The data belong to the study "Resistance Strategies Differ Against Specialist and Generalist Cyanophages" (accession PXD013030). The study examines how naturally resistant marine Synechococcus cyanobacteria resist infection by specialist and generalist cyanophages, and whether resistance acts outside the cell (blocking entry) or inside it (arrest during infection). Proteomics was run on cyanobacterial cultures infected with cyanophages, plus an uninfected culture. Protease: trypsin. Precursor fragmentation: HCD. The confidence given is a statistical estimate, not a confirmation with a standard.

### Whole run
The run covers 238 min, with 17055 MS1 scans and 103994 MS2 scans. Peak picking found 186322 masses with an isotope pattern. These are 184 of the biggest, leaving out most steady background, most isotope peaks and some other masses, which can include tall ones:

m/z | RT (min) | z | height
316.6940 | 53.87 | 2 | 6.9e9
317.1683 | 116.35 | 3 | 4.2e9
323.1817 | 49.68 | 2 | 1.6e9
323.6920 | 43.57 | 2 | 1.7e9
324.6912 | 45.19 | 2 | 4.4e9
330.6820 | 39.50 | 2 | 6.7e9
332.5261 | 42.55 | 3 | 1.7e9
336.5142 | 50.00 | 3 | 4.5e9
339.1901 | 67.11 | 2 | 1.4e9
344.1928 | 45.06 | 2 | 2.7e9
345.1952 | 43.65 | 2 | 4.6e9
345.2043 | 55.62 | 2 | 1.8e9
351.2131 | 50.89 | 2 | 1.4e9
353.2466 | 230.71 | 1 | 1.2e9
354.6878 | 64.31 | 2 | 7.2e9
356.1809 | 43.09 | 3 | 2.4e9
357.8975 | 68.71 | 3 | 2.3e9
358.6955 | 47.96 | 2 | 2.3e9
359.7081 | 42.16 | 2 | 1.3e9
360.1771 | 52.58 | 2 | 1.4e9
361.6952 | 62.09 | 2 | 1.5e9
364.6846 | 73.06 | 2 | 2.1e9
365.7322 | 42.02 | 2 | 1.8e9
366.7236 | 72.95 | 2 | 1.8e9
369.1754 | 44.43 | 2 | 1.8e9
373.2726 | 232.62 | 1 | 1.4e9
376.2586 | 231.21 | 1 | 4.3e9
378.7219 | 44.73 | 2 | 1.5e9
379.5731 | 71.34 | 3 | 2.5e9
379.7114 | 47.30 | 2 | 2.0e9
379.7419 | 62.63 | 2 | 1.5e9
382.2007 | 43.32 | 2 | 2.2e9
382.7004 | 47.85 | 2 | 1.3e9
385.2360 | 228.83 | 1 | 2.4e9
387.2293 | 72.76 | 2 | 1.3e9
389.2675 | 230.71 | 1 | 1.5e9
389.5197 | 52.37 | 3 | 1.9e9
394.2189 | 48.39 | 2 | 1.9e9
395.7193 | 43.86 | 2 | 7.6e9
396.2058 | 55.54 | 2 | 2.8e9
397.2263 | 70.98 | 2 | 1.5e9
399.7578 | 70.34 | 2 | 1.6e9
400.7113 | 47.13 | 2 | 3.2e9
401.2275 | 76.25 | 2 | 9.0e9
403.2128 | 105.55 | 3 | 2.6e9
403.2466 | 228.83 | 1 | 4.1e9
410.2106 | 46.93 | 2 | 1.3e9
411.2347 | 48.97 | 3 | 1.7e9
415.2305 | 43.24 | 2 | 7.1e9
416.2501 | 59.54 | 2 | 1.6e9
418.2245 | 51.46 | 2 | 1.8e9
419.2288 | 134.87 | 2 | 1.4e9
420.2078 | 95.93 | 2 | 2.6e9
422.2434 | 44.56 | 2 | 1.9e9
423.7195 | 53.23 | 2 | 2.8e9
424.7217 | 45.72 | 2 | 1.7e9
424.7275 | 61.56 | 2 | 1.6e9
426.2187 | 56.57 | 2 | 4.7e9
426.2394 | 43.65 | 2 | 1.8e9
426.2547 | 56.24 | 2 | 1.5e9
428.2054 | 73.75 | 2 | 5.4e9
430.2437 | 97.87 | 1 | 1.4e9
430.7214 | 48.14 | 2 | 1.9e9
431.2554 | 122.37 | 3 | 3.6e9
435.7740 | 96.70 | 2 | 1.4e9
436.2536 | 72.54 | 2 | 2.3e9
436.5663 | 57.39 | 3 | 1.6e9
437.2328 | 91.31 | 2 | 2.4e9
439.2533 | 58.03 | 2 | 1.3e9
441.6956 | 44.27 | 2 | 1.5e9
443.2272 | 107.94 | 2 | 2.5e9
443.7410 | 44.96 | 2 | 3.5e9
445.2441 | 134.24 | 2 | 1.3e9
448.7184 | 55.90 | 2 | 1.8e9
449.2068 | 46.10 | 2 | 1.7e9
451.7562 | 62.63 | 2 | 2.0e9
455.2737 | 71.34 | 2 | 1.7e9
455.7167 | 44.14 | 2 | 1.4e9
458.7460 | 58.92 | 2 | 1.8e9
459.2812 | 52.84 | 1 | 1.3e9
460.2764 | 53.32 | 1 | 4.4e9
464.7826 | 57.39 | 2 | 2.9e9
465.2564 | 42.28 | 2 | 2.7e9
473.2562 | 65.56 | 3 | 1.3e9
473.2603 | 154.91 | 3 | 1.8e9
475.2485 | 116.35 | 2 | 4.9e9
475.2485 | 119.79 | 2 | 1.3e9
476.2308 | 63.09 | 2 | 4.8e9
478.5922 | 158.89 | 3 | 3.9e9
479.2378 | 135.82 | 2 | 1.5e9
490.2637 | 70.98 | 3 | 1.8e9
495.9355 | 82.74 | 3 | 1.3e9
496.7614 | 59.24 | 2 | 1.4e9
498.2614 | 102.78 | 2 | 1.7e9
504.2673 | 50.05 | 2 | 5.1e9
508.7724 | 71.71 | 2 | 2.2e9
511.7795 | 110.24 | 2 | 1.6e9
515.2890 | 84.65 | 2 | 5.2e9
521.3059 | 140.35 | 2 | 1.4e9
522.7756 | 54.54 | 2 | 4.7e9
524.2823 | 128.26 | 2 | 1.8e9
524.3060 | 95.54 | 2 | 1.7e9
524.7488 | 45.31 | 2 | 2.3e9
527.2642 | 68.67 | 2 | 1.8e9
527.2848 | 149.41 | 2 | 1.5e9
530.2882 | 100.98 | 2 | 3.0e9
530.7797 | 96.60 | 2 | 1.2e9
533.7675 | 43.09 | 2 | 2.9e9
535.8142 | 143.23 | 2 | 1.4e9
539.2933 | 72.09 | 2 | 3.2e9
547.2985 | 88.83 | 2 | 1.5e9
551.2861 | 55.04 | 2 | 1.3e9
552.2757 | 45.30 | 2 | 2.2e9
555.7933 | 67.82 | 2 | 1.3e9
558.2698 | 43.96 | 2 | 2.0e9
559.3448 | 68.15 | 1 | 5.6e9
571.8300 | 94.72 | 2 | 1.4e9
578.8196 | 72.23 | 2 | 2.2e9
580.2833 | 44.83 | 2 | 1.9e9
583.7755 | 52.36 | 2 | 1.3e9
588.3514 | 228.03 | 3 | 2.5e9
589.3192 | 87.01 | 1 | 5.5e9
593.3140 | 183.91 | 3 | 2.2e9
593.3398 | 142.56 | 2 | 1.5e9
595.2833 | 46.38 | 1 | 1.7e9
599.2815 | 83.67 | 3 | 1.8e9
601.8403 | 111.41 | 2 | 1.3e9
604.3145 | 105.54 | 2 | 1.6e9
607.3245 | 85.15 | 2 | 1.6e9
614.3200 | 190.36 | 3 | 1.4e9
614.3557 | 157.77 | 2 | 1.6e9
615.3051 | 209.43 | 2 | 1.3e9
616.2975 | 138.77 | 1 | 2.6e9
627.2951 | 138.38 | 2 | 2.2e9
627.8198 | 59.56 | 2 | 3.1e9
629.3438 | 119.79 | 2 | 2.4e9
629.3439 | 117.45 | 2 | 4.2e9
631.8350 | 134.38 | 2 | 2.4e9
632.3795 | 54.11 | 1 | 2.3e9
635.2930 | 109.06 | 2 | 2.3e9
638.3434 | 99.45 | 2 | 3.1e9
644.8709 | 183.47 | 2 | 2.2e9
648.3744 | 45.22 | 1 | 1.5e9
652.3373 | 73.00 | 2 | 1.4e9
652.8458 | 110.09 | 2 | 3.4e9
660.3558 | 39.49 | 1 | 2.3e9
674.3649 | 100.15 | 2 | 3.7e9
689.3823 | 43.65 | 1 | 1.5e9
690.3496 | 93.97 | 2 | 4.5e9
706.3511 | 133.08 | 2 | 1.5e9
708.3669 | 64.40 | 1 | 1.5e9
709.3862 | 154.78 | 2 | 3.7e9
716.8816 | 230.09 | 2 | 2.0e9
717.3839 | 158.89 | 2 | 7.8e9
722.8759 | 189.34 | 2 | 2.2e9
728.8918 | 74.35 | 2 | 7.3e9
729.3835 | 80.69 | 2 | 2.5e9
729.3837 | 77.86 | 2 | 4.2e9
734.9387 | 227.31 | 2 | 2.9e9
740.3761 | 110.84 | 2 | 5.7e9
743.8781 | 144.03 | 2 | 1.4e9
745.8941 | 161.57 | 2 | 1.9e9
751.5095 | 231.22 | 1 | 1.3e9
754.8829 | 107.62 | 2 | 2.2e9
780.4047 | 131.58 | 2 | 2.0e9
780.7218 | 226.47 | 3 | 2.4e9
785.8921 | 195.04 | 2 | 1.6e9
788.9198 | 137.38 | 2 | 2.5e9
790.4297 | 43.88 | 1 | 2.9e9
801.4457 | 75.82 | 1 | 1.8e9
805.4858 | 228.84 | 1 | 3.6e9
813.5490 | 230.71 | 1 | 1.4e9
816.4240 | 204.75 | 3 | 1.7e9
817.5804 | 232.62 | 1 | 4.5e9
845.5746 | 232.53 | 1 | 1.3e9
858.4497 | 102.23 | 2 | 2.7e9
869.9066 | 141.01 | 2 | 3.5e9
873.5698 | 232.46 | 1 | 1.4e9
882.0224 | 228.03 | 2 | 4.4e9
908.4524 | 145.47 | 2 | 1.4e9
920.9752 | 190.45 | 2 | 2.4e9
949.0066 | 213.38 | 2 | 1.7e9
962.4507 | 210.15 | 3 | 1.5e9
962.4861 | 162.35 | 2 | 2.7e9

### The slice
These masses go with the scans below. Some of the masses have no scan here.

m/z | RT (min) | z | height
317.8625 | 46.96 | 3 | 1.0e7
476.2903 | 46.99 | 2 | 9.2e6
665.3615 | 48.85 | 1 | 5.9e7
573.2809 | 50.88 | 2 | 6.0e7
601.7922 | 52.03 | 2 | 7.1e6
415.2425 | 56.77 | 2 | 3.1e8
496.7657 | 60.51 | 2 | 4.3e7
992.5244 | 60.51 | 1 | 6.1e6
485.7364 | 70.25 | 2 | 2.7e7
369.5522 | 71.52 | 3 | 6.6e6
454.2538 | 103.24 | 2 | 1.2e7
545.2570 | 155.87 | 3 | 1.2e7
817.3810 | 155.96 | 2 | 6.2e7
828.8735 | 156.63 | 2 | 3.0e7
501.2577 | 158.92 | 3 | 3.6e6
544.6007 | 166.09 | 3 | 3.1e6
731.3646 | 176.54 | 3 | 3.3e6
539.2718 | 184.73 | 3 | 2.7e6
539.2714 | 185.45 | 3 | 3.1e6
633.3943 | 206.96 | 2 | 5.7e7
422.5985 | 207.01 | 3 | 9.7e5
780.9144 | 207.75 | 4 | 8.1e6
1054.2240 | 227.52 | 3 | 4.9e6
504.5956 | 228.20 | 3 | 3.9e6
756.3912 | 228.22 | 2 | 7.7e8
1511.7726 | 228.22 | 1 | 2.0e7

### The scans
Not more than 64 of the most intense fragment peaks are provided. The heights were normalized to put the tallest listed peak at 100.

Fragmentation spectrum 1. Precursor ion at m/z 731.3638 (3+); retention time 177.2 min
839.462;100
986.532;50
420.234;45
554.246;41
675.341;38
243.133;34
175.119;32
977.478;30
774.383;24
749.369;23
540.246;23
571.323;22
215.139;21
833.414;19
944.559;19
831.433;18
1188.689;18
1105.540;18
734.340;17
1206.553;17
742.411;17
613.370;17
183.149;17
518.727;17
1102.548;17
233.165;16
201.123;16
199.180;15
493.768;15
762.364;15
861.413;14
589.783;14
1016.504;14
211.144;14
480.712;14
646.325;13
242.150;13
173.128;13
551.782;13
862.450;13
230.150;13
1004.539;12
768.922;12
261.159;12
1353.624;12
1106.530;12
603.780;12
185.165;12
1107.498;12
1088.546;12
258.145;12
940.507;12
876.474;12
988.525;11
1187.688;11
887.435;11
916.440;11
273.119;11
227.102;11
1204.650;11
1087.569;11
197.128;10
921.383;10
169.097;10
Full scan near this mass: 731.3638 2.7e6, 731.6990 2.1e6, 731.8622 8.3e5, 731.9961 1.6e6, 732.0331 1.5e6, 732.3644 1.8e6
Peak identities: y1 +R at 175.12, y5 at 613.37, y6 +E at 742.41, y7 +P at 839.46, y7++ at 420.23, y8 +F at 986.53, y8++ at 493.77, b2 +AP at 169.10, b9++ at 480.71, b10++ +F at 554.25, b11 +V at 1206.55, b11++ at 603.78, b12 +F at 1353.62
Proposed peptide: APADQPHENFVFPEEVLPR (0.90)

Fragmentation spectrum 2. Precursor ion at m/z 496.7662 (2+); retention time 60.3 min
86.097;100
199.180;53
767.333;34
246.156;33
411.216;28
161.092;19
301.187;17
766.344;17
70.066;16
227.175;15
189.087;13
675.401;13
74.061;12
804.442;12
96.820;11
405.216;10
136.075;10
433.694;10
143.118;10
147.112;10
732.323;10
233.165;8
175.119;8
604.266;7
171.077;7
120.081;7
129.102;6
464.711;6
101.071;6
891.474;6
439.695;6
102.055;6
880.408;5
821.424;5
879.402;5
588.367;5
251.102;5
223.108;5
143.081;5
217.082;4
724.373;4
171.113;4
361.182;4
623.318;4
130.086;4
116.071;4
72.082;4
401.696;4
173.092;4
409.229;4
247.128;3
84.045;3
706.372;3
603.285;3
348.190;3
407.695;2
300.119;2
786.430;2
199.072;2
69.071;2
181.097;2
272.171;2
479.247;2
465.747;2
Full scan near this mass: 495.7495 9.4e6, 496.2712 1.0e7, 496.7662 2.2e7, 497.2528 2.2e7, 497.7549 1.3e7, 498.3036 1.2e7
Peak identities: y1 +K at 147.11, y5 at 588.37, y6 +S at 675.40, y7 +E at 804.44, y8 +S at 891.47, b2 +TS at 189.09, y1-H2O at 129.10, y1-NH3 at 130.09, y7-H2O at 786.43, b2-H2O at 171.08, b3-H2O at 300.12, a1 at 74.06, a2 at 161.09, E-H2O immonium at 84.05, L/I immonium at 86.10, Q immonium at 101.07, E immonium at 102.06
Proposed peptide: TSESSQLLK (0.99)

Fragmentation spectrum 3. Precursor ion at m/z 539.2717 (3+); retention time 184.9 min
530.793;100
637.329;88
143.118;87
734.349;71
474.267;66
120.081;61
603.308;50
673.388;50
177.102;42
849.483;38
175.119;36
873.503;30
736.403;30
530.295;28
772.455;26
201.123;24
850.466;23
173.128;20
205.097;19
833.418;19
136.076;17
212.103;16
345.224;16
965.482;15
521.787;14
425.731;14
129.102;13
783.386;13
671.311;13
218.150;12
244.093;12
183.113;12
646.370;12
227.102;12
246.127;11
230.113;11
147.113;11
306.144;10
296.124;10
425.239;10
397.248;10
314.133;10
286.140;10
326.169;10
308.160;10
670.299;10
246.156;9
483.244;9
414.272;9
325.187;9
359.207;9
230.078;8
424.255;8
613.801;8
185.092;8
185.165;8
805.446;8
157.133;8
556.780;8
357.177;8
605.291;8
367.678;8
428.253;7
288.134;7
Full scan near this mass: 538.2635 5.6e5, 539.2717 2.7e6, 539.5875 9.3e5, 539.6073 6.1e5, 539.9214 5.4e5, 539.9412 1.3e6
Peak identities: y1 +R at 175.12, y2 +A at 246.16, y3 +V at 345.22, y4 +E at 474.27, y5 +E at 603.31, y6 +M at 734.35, y6++ at 367.68, y7 +V at 833.42, b2 +EN at 244.09, b3 +L at 357.18, b6 +PES at 670.30, b7 +L at 783.39, int PES-H2O at 296.12, int PES at 314.13, int NLP at 325.19
Proposed peptide: ENLPESLVMEEVAR (0.99)

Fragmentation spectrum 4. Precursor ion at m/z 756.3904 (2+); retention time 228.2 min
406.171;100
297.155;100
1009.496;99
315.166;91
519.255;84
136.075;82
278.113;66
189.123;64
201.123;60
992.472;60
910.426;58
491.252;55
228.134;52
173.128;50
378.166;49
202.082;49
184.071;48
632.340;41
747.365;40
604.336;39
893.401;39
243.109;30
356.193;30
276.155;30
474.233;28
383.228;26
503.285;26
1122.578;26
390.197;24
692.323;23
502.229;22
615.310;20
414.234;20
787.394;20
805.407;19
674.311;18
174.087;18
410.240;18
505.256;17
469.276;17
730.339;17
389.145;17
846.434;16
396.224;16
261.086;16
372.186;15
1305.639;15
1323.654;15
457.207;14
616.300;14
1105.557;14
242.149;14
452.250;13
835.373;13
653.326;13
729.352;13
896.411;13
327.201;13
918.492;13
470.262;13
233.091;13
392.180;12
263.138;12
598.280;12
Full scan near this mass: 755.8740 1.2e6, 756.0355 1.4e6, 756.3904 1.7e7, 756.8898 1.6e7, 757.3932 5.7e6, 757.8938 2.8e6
Peak identities: y2 +LG at 189.12, y3 +S at 276.16, y4 +N at 390.20, y5 +I at 503.29, b2 +YN at 278.11, b3 +Q at 406.17, b4 +L at 519.26, b5 +L at 632.34, b6 +D at 747.37, b7 +Y at 910.43, b8 +V at 1009.50, b9 +I at 1122.58, b11 +NS at 1323.65, y4-H2O at 372.19, b2-NH3 at 261.09, b3-NH3 at 389.15, b4-NH3 at 502.23, b5-NH3 at 615.31, b6-H2O at 729.35, b6-NH3 at 730.34, b7-NH3 at 893.40, b8-NH3 at 992.47, b9-NH3 at 1105.56, b11-H2O at 1305.64, int SL-CO at 173.13, int NS-CO at 174.09, int NS-H2O at 184.07, int SL at 201.12, int NS at 202.08, int IN at 228.13, int QL at 242.15, int NQ at 243.11, int YV at 263.14, int INS-H2O at 297.16, int INS at 315.17, int VIN at 327.20, int NQL at 356.19, int DYV at 378.17, int LDY at 392.18, int VINS at 414.23, int NQLL at 469.28, int QLLD at 470.26, int LDYV at 491.25, Y immonium at 136.08
Proposed peptide: YNQLLDYVINSLG (0.99)

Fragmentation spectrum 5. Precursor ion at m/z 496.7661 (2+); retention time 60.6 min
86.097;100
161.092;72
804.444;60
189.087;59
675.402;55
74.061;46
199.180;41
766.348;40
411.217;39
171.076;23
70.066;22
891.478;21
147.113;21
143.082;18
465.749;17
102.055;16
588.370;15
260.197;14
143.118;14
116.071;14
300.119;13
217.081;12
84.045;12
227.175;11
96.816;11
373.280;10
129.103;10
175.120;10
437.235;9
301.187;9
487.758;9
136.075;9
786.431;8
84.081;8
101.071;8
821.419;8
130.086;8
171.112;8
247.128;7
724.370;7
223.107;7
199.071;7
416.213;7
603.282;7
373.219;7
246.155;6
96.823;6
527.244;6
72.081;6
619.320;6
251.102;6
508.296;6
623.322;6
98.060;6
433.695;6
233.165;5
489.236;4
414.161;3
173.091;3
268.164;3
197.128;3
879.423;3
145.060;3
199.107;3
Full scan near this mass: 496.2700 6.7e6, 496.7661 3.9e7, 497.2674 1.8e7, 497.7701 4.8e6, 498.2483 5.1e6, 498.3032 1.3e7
Same precursor as scan 2 and at about the same time. Recurring here: that scan's b2, y1, y5, y6, y7 and y8.
Peak identities: y1 +K at 147.11, y2 +L at 260.20, y3 +L at 373.28, y5 +SQ at 588.37, y6 +S at 675.40, y7 +E at 804.44, y8 +S at 891.48, b2 +TS at 189.09, y1-H2O at 129.10, y1-NH3 at 130.09, y7-H2O at 786.43, y8-H2O++ at 437.24, b2-H2O at 171.08, b3-H2O at 300.12, a1 at 74.06, a2 at 161.09, p-H2O++ at 487.76, int SE-H2O at 199.07, int LL-CO at 199.18, int SE at 217.08, int LL at 227.18, int SSQL at 416.21, E-H2O immonium at 84.05, K-NH3 immonium at 84.08, L/I immonium at 86.10, Q immonium at 101.07, E immonium at 102.06
Proposed peptide: TSESSQLLK (0.99)

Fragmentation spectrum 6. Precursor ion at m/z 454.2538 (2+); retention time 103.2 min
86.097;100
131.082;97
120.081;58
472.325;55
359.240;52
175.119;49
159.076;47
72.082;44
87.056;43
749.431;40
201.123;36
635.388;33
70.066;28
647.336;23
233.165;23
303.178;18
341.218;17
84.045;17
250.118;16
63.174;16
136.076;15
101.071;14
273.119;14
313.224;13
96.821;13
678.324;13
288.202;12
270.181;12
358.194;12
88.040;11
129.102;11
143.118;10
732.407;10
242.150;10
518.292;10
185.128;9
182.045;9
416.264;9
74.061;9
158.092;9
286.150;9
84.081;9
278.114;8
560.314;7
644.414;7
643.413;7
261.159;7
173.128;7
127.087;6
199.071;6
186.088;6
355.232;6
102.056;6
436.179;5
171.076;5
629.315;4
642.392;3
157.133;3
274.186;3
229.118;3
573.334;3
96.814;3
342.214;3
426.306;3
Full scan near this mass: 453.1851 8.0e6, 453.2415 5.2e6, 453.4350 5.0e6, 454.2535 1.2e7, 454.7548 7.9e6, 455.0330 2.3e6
Peak identities: y1 +R at 175.12, y2 +L at 288.20, y3 +A at 359.24, y4 +L at 472.33, y5 +Y at 635.39, y6 +N at 749.43, b2 +SA at 159.08, b3 +N at 273.12, b4 +Y at 436.18, y1-NH3 at 158.09, y3-NH3 at 342.21, y6-NH3 at 732.41, a2 at 131.08, int LA-CO at 157.13, int LA at 185.13, int AN at 186.09, int NY-CO at 250.12, int NY at 278.11, L/I immonium at 86.10, N immonium at 87.06, Y immonium at 136.08
Proposed peptide: SANYLALR (0.99)

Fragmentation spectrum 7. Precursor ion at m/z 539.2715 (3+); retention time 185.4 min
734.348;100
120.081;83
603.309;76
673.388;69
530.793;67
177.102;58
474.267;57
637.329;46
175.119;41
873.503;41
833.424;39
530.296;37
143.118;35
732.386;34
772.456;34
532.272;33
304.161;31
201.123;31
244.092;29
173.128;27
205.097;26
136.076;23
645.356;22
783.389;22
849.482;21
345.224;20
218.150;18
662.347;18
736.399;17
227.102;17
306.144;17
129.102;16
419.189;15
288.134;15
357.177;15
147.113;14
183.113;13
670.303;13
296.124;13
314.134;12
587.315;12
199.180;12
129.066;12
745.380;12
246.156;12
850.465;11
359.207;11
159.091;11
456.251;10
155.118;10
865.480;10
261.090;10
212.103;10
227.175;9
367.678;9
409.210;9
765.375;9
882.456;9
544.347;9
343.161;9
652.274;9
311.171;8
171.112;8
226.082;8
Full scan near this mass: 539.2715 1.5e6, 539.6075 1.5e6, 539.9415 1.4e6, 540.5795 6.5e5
Same precursor as scan 3 and at about the same time. The peaks in common include scan 3's y1, y2, y3, y4, y5, y6, y6++ and y7.
Peak identities: y1 +R at 175.12, y2 +A at 246.16, y3 +V at 345.22, y4 +E at 474.27, y5 +E at 603.31, y6 +M at 734.35, y6++ at 367.68, y7 +V at 833.42, b2 +EN at 244.09, b3 +L at 357.18, b6 +PES at 670.30, b7 +L at 783.39, b8 +V at 882.46, y4-H2O at 456.25, b2-H2O at 226.08, b7-H2O at 765.38, int PES-H2O at 296.12, int PES at 314.13
Proposed peptide: ENLPESLVMEEVAR (0.99)

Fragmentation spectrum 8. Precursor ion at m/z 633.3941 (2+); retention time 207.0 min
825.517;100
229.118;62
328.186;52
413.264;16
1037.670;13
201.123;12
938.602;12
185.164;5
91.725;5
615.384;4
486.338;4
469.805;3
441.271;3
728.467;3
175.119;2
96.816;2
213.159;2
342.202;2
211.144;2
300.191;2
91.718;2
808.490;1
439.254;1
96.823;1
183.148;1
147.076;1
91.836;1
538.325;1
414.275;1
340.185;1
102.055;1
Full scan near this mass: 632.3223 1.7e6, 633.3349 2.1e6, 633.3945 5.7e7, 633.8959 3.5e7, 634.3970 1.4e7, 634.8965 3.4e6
Peak identities: y1 +R at 175.12, y4 +VVL at 486.34, y5 +E at 615.38, y6 +L at 728.47, y7 +P at 825.52, y7++ at 413.26, y8 +I at 938.60, y8++ at 469.81, y9 +V at 1037.67, b2 +VE at 229.12, b3 +V at 328.19, b4 +I at 441.27, b5 +P at 538.33, y7-NH3 at 808.49, a2 at 201.12, a3 at 300.19, int IP-CO at 183.15, int VI-CO at 185.16, int IP at 211.14, int VI at 213.16, int PLE at 340.19, int EVI at 342.20, int EVIP at 439.25, E immonium at 102.06
Proposed peptide: VEVIPLEVVLR (0.99)

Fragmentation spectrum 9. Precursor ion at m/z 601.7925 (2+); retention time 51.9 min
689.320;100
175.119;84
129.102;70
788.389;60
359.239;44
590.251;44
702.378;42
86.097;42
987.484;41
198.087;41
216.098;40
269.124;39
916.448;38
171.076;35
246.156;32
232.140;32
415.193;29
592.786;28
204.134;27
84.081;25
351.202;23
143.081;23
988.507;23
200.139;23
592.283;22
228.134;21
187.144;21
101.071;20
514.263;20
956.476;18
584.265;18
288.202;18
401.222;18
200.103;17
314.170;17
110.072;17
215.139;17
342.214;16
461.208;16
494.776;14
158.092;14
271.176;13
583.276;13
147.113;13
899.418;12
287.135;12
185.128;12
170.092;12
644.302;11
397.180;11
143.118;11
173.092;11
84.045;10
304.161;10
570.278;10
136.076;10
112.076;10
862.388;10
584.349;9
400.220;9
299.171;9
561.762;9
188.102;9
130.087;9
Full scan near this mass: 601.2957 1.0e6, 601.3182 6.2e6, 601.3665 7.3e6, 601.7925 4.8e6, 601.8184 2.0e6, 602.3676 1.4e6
Peak identities: y1 +R at 175.12, y2 +G at 232.14, y4 +ND at 461.21, y5 +E at 590.25, y6 +V at 689.32, y7 +V at 788.39, y8 +Q at 916.45, y9 +A at 987.48, b2 +[+57.0215]-GT at 216.10, b3 +A at 287.14, b4 +Q at 415.19, b5 +V at 514.26, y1-NH3 at 158.09, y8-NH3 at 899.42, b2-H2O at 198.09, b3-H2O at 269.12, b4-H2O at 397.18, a2 at 188.10, p-H2O++ at 592.79, int TA at 173.09, int AQ at 200.10, int QV-CO at 200.14, int QV at 228.13, int AQV at 299.17, int TAQV at 400.22, E-H2O immonium at 84.05, Q immonium at 101.07
Proposed peptide: [+57.0215]-GTAQVVENDGR (0.70)

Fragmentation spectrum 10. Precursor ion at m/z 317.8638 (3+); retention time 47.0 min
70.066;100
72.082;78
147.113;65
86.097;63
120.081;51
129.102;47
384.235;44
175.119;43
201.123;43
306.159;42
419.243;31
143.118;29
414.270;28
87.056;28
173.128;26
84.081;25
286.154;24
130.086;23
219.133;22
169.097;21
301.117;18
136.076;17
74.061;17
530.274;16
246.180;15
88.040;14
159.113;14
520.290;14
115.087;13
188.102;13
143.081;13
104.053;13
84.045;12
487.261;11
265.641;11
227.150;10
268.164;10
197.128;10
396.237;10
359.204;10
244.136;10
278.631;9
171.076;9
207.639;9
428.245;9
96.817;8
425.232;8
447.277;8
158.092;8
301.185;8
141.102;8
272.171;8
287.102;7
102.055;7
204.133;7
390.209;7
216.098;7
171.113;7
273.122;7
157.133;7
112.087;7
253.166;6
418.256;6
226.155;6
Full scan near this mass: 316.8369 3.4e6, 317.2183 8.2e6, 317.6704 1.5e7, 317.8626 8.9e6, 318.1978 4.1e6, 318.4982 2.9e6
Peak identities: y1 +K at 147.11, y1++ at 74.06, y2 +V at 246.18, y3++ +A at 159.11, y4 +P at 414.27, y4++ at 207.64, b3 +LRN at 384.24, y1-H2O at 129.10, y1-NH3 at 130.09, b2-NH3 at 253.17, int PAV at 268.16, P immonium at 70.07, V immonium at 72.08, K-NH3 immonium at 84.08, L/I immonium at 86.10, N immonium at 87.06, R-NH3 immonium at 112.09
Proposed peptide: LRNPGPAVK (0.99)

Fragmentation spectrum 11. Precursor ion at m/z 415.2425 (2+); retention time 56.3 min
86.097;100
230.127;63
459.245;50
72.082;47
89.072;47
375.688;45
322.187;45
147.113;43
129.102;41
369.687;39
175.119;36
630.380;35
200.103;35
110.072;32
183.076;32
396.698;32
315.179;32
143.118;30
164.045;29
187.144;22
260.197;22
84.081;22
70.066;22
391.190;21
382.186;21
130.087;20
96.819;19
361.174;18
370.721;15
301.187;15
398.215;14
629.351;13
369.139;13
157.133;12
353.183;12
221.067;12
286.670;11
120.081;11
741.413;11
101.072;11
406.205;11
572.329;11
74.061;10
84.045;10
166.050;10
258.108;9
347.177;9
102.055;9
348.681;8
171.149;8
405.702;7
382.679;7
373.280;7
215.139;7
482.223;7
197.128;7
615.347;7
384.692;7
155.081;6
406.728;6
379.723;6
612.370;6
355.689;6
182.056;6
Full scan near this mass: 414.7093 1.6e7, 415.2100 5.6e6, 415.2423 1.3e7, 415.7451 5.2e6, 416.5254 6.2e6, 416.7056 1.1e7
Peak identities: y1 +K at 147.11, y2 +L at 260.20, y3 +L at 373.28, y5 +EQ at 630.38, y6++ +Q at 379.72, b2 +AQ at 200.10, y1-H2O at 129.10, y1-NH3 at 130.09, y5-H2O at 612.37, y6-NH3 at 741.41, y6-H2O++ at 370.72, b2-NH3 at 183.08, p-NH3++ at 406.73, E-H2O immonium at 84.05, K-NH3 immonium at 84.08, L/I immonium at 86.10, Q immonium at 101.07, E immonium at 102.06
Proposed peptide: AQEQLLK (0.75)

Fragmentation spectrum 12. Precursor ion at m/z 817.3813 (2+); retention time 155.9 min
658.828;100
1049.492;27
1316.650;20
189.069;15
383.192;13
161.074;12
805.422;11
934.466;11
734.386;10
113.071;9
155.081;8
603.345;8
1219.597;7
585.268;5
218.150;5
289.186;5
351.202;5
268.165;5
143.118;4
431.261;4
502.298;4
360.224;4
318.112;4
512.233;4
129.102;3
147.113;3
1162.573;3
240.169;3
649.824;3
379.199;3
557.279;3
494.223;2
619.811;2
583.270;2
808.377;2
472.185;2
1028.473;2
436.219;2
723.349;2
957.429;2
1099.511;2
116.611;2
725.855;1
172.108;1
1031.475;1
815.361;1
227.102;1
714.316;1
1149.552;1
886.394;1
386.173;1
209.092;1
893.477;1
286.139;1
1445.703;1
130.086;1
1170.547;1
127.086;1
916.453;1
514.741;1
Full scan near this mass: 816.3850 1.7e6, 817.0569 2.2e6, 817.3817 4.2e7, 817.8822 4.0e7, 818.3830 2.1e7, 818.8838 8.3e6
Peak identities: y1 +K at 147.11, y2 +A at 218.15, y3 +A at 289.19, y4 +A at 360.22, y5 +A at 431.26, y6 +A at 502.30, y7 +T at 603.35, y8 +M at 734.39, y9 +A at 805.42, y10 +E at 934.47, y11 +D at 1049.49, y12 +I at 1162.57, y13 +G at 1219.60, y14 +P at 1316.65, y14++ at 658.83, y15 +E at 1445.70, y15++ at 723.35, b2 +GM at 189.07, b3 +E at 318.11, b5 +PG at 472.19, b6 +I at 585.27, y1-H2O at 129.10, y1-NH3 at 130.09, y10-H2O at 916.45, y11-H2O at 1031.48, y14-H2O++ at 649.82, a2 at 161.07, a6 at 557.28, p-H2O++ at 808.38, int PG-CO at 127.09, int PG at 155.08, int EP-H2O at 209.09, int EP at 227.10, int PGI at 268.17, int GID at 286.14, int PGID at 383.19, int PGIDE at 512.23, int PGIDEA at 583.27
Proposed peptide: GMEPGIDEAMTAAAAAK (0.99)

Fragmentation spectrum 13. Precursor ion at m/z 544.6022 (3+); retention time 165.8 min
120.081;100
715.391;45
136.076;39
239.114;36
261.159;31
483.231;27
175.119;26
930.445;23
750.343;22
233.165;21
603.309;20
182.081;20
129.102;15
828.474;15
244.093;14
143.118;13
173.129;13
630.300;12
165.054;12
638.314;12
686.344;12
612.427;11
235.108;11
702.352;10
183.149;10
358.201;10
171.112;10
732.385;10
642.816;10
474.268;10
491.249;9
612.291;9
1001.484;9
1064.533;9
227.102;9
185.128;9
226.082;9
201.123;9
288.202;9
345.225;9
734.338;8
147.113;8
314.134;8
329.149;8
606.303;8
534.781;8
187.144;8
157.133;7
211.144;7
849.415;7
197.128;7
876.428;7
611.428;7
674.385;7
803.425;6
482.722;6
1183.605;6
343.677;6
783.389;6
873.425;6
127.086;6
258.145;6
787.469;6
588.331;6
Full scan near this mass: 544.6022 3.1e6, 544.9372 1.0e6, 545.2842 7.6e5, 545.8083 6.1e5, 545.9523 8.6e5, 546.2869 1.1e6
Against scan 3, the neutral mass is about 15.99 Da heavier. The peaks in common include scan 3's b2, b7, y1, y3, y4 and y5. Moved by the same mass: that scan's y6 to 750.34, y7 to 849.42.
Peak identities: y1 +R at 175.12, y3 +VA at 345.23, y4 +E at 474.27, y5 +E at 603.31, y6 +M[+15.9949] at 750.34, y7 +V at 849.42, y11++ at 638.31, b2 +EN at 244.09, b7 at 783.39, y12-NH3++ at 686.34, b2-H2O at 226.08
Proposed peptide: ENLPESLVM[+15.9949]EEVAR (0.99)

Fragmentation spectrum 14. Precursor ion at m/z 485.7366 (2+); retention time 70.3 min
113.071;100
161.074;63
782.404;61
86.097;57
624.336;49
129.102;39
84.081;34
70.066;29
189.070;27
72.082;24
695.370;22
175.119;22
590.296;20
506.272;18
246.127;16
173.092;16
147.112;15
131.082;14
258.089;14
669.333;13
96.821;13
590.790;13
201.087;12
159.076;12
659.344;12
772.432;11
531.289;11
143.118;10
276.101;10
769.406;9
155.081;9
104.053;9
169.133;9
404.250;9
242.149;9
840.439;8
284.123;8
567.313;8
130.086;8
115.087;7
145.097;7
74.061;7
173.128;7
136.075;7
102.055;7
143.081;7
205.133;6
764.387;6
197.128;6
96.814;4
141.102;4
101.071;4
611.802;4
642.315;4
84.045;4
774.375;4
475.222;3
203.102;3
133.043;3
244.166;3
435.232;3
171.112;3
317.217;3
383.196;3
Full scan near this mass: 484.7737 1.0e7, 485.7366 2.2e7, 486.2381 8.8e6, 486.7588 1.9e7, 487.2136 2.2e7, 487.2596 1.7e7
Peak identities: y1 +K at 147.11, y3 +GI at 317.22, y4 +S at 404.25, y5 +Y at 567.31, y6 +G at 624.34, y7 +A at 695.37, y8 +S at 782.40, b2 +GM at 189.07, b3 +S at 276.10, y1-H2O at 129.10, y1-NH3 at 130.09, y8-H2O at 764.39, y8-NH3++ at 383.20, b3-H2O at 258.09, a2 at 161.07, K-NH3 immonium at 84.08, L/I immonium at 86.10, M immonium at 104.05, Y immonium at 136.08
Proposed peptide: GMSAGYSGIK (0.99)

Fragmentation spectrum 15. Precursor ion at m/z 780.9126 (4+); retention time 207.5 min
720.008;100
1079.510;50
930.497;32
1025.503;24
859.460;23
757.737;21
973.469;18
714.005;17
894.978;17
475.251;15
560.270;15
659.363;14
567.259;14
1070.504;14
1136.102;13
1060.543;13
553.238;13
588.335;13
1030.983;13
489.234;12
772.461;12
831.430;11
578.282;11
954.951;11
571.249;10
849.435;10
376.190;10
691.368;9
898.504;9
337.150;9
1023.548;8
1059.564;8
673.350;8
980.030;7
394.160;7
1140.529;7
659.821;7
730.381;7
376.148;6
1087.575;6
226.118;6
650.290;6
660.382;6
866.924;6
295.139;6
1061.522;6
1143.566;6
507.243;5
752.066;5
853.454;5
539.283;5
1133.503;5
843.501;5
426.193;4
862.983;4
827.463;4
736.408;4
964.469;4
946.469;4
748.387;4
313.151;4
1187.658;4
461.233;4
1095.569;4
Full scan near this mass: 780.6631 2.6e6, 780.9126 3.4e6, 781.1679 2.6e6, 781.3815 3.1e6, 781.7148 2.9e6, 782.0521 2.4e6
Peak identities: y4 at 475.25, y5 +I at 588.34, y7 +LA at 772.46, y8 +A at 843.50, y10 +DT at 1059.56, y11 +K at 1187.66, y16++ at 859.46, y17++ +A at 894.98, y18++ +A at 930.50, y19++ +V at 980.03, y20++ +S at 1023.55, y22++ +GA at 1087.58, y23++ +P at 1136.10, y23+++ at 757.74, b3 +ETY at 394.16, b4 +L at 507.24, b5 +A at 578.28, b6 +L at 691.37, b7 +G at 748.39, b8 +T at 849.44, y16-CH4SO++ at 827.46, y17-CH4SO++ at 862.98, y18-CH4SO++ at 898.50, b3-H2O at 376.15, b4-H2O at 489.23, b5-H2O at 560.27, b6-H2O at 673.35, b7-H2O at 730.38, b8-H2O at 831.43, b12-H2O at 1143.57, int PGA at 226.12, int GTPG at 313.15
Proposed peptide: ETYLALGTPGASVAAGVNLM[+15.9949]KDTALAIVNDK via the M+1 peak (0.99)

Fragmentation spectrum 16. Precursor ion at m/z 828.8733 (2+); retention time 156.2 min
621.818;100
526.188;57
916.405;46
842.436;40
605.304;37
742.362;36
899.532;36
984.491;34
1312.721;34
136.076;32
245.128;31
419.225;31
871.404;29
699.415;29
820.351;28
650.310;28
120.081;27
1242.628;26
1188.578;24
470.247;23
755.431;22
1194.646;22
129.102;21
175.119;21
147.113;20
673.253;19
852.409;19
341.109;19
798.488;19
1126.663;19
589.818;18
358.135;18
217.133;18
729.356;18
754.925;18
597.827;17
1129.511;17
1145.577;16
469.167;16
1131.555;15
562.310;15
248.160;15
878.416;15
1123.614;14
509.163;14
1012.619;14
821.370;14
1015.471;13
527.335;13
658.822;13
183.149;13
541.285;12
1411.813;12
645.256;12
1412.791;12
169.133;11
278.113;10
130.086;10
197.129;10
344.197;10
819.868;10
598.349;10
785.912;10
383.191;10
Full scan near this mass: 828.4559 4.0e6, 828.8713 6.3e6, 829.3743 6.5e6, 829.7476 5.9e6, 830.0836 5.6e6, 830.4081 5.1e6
Peak identities: y1 +K at 147.11, y2 +T at 248.16, y4 +GN at 419.23, y5 +W at 605.30, y6 +H at 742.36, y7 +E at 871.40, y8 +L at 984.49, y9 +F at 1131.56, y10 +G at 1188.58, y11++ +Q at 658.82, b3 +[-17.0265]-QND at 341.11, b4 +Q at 469.17, b5 +G at 526.19, b6 +F at 673.25, y1-H2O at 129.10, y1-NH3 at 130.09, y11-NH3++ at 650.31, b5-NH3 at 509.16, p-H2O++ at 819.87, int NDQ at 358.14, F immonium at 120.08
Proposed peptide: [-17.0265]-QNDQGFLEHWGNTK (0.99)

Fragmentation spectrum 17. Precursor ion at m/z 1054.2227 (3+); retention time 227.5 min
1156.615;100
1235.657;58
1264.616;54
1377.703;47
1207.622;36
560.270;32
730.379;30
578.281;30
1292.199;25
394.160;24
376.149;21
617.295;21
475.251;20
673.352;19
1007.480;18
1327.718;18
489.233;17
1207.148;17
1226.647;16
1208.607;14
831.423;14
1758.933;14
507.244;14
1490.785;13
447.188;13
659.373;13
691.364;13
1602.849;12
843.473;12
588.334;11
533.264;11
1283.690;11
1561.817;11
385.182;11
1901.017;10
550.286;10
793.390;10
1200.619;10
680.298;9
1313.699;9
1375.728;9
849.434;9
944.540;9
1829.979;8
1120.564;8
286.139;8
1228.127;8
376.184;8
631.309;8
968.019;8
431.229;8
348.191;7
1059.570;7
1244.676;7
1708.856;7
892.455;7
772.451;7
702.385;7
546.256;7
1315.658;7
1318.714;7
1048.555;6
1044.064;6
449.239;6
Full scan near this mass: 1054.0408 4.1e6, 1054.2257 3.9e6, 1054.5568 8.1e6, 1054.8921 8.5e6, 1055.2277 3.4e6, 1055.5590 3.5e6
Peak identities: y3 +NDK at 376.18, y4 +V at 475.25, y5 +I at 588.33, y6 +A at 659.37, y7 +L at 772.45, y9 +TA at 944.54, y10 +D at 1059.57, y11 +K[+57.0215] at 1244.68, y12 +M at 1375.73, y14 +NL at 1602.85, y16 +GV at 1758.93, y17 +A at 1829.98, y18 +A at 1901.02, y20++ +SV at 1044.06, y23++ +PGA at 1156.62, y24++ +T at 1207.15, y25++ +G at 1235.66, y26++ +L at 1292.20, y27++ +A at 1327.72, b3 +ETY at 394.16, b4 +L at 507.24, b5 +A at 578.28, b6 +L at 691.36, b8 +GT at 849.43, y25-H2O++ at 1226.65, y26-NH3++ at 1283.69, y27-H2O++ at 1318.71, b3-H2O at 376.15, b4-H2O at 489.23, b5-H2O at 560.27, b6-H2O at 673.35, b7-H2O at 730.38, b8-H2O at 831.42, a5 at 550.29, p-NH3+++ at 1048.56, int YLA at 348.19, int TYLA at 449.24
Proposed peptide: ETYLALGTPGASVAAGVNLMK[+57.0215]DTALAIVNDK (0.85)

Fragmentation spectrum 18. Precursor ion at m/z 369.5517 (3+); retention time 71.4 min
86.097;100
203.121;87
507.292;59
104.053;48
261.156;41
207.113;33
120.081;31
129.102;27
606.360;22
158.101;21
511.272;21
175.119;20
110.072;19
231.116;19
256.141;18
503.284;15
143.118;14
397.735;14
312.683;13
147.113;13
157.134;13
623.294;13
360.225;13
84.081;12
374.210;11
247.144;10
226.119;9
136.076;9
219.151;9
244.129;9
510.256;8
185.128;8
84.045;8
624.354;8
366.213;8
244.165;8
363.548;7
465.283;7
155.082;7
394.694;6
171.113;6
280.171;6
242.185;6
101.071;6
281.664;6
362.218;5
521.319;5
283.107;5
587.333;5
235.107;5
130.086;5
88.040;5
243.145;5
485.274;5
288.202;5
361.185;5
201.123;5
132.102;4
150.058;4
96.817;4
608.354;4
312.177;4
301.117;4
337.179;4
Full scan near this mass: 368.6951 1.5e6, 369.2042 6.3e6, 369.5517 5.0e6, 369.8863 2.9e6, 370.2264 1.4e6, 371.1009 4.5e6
Peak identities: y1 +R at 175.12, y3 +QA at 374.21, y4 +H at 511.27, y4++ at 256.14, y5 +L at 624.35, y5++ at 312.68, y6++ +V at 362.22, y7++ +A at 397.74, b4-H2O at 366.21, b5-H2O at 465.28, a1 at 101.07, p-H2O+++ at 363.55, Q-NH3 immonium at 84.05, L/I immonium at 86.10, H immonium at 110.07
Proposed peptide: QALAVLHQAR (0.99)

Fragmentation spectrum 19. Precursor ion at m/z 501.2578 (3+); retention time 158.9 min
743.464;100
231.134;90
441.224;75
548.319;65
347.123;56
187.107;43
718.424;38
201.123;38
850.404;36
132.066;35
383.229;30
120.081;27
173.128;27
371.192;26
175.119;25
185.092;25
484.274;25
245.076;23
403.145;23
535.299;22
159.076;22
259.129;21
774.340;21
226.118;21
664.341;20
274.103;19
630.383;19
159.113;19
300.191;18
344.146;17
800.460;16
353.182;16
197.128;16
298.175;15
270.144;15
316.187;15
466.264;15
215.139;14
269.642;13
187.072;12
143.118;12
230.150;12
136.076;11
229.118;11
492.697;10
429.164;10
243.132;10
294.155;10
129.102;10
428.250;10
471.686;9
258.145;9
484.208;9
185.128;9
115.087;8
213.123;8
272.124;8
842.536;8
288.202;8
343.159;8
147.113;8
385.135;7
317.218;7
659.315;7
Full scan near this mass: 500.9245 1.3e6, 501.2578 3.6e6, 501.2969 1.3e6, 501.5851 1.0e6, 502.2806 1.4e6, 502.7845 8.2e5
Peak identities: y1 +R at 175.12, y4 +FNV at 535.30, y5 +E at 664.34, y7 +GE at 850.40, b3 +HGV at 294.16, b4 +F at 441.22, b5++ +P at 269.64, F immonium at 120.08, b5++ isotope at 270.14
Proposed peptide: HGVFPLGEEFNVR via the M+1 peak (0.99)

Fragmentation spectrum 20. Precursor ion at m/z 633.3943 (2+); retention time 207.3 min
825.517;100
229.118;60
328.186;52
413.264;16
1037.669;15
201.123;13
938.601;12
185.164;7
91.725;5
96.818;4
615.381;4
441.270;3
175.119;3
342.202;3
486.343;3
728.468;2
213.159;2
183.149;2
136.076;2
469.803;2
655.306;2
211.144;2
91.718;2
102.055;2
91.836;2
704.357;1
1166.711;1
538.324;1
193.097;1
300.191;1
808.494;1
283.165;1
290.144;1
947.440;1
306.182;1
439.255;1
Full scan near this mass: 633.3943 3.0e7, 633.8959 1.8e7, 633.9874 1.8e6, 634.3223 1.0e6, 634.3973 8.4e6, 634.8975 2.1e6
Same precursor as scan 8 and at about the same time. Recurring here: that scan's y4, y5, y6, y7, y7++, y8, y8++ and y9.
Peak identities: y1 +R at 175.12, y4 +VVL at 486.34, y5 +E at 615.38, y6 +L at 728.47, y7 +P at 825.52, y7++ at 413.26, y8 +I at 938.60, y8++ at 469.80, y9 +V at 1037.67, y10 +E at 1166.71, b2 +VE at 229.12, b3 +V at 328.19, b4 +I at 441.27, b5 +P at 538.32, y7-NH3 at 808.49, a2 at 201.12, a3 at 300.19, int IP-CO at 183.15, int VI-CO at 185.16, int IP at 211.14, int VI at 213.16, int EVI at 342.20, int EVIP at 439.26, E immonium at 102.06
Proposed peptide: VEVIPLEVVLR (0.99)

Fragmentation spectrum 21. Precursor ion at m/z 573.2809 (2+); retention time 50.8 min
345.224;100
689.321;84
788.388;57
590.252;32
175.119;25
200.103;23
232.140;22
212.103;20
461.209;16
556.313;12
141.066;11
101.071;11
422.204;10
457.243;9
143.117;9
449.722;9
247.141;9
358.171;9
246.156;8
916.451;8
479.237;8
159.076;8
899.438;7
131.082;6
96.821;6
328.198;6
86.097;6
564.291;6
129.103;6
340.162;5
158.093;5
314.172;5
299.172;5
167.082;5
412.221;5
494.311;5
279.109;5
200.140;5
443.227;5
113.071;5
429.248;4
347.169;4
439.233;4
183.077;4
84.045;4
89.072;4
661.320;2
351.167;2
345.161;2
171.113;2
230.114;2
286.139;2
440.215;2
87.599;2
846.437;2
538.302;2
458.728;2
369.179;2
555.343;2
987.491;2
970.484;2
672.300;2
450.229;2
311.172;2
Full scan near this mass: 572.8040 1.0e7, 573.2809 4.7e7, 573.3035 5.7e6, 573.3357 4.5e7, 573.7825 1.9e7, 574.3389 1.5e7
Peak identities: y1 +R at 175.12, y2 +G at 232.14, y3 +D at 347.17, y4 +N at 461.21, y5 +E at 590.25, y6 +V at 689.32, y6++ at 345.16, y7 +V at 788.39, y8 +Q at 916.45, y8++ at 458.73, y9 +A at 987.49, b2 +GT at 159.08, b3 +A at 230.11, b4 +Q at 358.17, b5 +V at 457.24, b6 +V at 556.31, y1-NH3 at 158.09, y6-NH3 at 672.30, y8-H2O++ at 449.72, b2-H2O at 141.07, b3-H2O at 212.10, b4-H2O at 340.16, b5-H2O at 439.23, b5-NH3 at 440.22, b6-H2O at 538.30, a2 at 131.08, a5 at 429.25, int AQ at 200.10, int AQV at 299.17, E-H2O immonium at 84.05, Q immonium at 101.07
Proposed peptide: GTAQVVENDGR (0.99)

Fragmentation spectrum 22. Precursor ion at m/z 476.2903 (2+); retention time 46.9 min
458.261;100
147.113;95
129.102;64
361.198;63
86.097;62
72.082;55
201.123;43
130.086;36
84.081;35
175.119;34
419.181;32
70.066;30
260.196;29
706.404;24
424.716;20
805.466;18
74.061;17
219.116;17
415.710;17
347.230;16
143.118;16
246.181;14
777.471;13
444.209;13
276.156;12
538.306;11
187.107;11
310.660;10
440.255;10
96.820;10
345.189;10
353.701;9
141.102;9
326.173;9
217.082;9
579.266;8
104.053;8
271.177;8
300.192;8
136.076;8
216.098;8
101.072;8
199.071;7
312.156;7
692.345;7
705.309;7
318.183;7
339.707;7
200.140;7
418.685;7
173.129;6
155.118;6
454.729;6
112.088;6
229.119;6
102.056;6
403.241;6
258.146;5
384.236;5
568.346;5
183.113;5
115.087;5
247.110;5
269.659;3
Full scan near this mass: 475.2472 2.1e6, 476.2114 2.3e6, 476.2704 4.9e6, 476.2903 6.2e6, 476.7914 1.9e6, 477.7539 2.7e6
The same neutral mass as scan 10, in a different charge state and at about the same time. Shared peaks include that scan's b3, y1 and y2.
Peak identities: y1 +K at 147.11, y2 +V at 246.18, y6 at 568.35, b3 +LRN at 384.24, b5 +PG at 538.31, b5++ at 269.66, b6++ +P at 318.18, b7 +A at 706.40, b7++ at 353.70, b8 +V at 805.47, b8++ at 403.24, y1-H2O at 129.10, y1-NH3 at 130.09, y3-NH3 at 300.19, b7-NH3++ at 345.19, a8 at 777.47, P immonium at 70.07, V immonium at 72.08, K-NH3 immonium at 84.08, L/I immonium at 86.10, R-NH3 immonium at 112.09
Proposed peptide: LRNPGPAVK (0.99)

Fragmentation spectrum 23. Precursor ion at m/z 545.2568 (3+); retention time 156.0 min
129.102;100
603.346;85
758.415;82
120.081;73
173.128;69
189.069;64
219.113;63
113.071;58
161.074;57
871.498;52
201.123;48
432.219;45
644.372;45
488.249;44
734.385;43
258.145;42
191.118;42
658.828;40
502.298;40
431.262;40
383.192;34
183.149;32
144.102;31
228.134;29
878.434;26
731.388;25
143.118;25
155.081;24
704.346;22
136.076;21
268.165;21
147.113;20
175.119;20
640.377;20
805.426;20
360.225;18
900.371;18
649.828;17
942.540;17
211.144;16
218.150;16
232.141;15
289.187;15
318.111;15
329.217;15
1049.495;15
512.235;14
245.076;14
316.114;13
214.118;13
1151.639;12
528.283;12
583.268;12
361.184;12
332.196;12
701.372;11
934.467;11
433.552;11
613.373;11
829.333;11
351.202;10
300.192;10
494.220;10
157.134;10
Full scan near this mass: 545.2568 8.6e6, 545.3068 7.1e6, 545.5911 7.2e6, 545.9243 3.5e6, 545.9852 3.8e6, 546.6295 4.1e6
The same neutral mass as scan 12, at another charge and at about the same time. Recurring here: scan 12's y5, y6, y7, y8, y9, y10, y11 and y14++.
Peak identities: y1 +K at 147.11, y2 +A at 218.15, y3 +A at 289.19, y4 +A at 360.23, y5 +A at 431.26, y6 +A at 502.30, y7 +T at 603.35, y8 +M at 734.39, y9 +A at 805.43, y10 +E at 934.47, y11 +D at 1049.50, y14++ +PGI at 658.83, b2 +GM at 189.07, b3 +E at 318.11, b8 at 829.33, b9 +A at 900.37, y1-H2O at 129.10, y2-NH3 at 201.12, y14-H2O++ at 649.83, a2 at 161.07, int AAA at 214.12, int PGI at 268.17, int DEA at 316.11, int PGID at 383.19, int PGIDE at 512.24, int PGIDEA at 583.27
Proposed peptide: GMEPGIDEAMTAAAAAK (0.99)
Further peaks fit a co-eluting peptide: FALNVLAEGR/2 at m/z 545.31, with y1 at 175.12, b2 at 219.11, y2 at 232.14, b3 at 332.20, y3 at 361.18, y4 at 432.22, y6 at 644.37, y7 at 758.42, y8 at 871.50, y9 at 942.54

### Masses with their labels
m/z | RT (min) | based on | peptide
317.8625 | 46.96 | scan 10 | LRNPGPAVK
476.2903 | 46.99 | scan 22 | LRNPGPAVK
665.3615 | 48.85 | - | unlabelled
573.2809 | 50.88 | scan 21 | GTAQVVENDGR
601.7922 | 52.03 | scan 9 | [+57.0215]-GTAQVVENDGR (uncertain)
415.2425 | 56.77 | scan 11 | AQEQLLK (uncertain)
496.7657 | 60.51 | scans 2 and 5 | TSESSQLLK
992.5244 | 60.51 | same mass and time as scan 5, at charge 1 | TSESSQLLK
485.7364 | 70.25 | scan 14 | GMSAGYSGIK
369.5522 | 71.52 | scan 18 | QALAVLHQAR
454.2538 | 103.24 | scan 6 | SANYLALR
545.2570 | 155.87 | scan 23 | GMEPGIDEAMTAAAAAK
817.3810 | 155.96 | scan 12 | GMEPGIDEAMTAAAAAK
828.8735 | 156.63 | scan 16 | [-17.0265]-QNDQGFLEHWGNTK
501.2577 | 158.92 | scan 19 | HGVFPLGEEFNVR via the M+1 peak
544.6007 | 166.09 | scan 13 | ENLPESLVM[+15.9949]EEVAR
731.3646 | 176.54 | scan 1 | APADQPHENFVFPEEVLPR
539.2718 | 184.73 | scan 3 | ENLPESLVMEEVAR
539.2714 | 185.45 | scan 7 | ENLPESLVMEEVAR
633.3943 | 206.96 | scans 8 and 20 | VEVIPLEVVLR
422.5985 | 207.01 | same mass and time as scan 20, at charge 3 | VEVIPLEVVLR
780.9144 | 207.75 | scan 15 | ETYLALGTPGASVAAGVNLM[+15.9949]KDTALAIVNDK via the M+1 peak
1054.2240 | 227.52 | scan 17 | ETYLALGTPGASVAAGVNLMK[+57.0215]DTALAIVNDK
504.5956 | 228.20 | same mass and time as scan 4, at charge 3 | YNQLLDYVINSLG
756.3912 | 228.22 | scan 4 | YNQLLDYVINSLG
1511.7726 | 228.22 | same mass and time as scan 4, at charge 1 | YNQLLDYVINSLG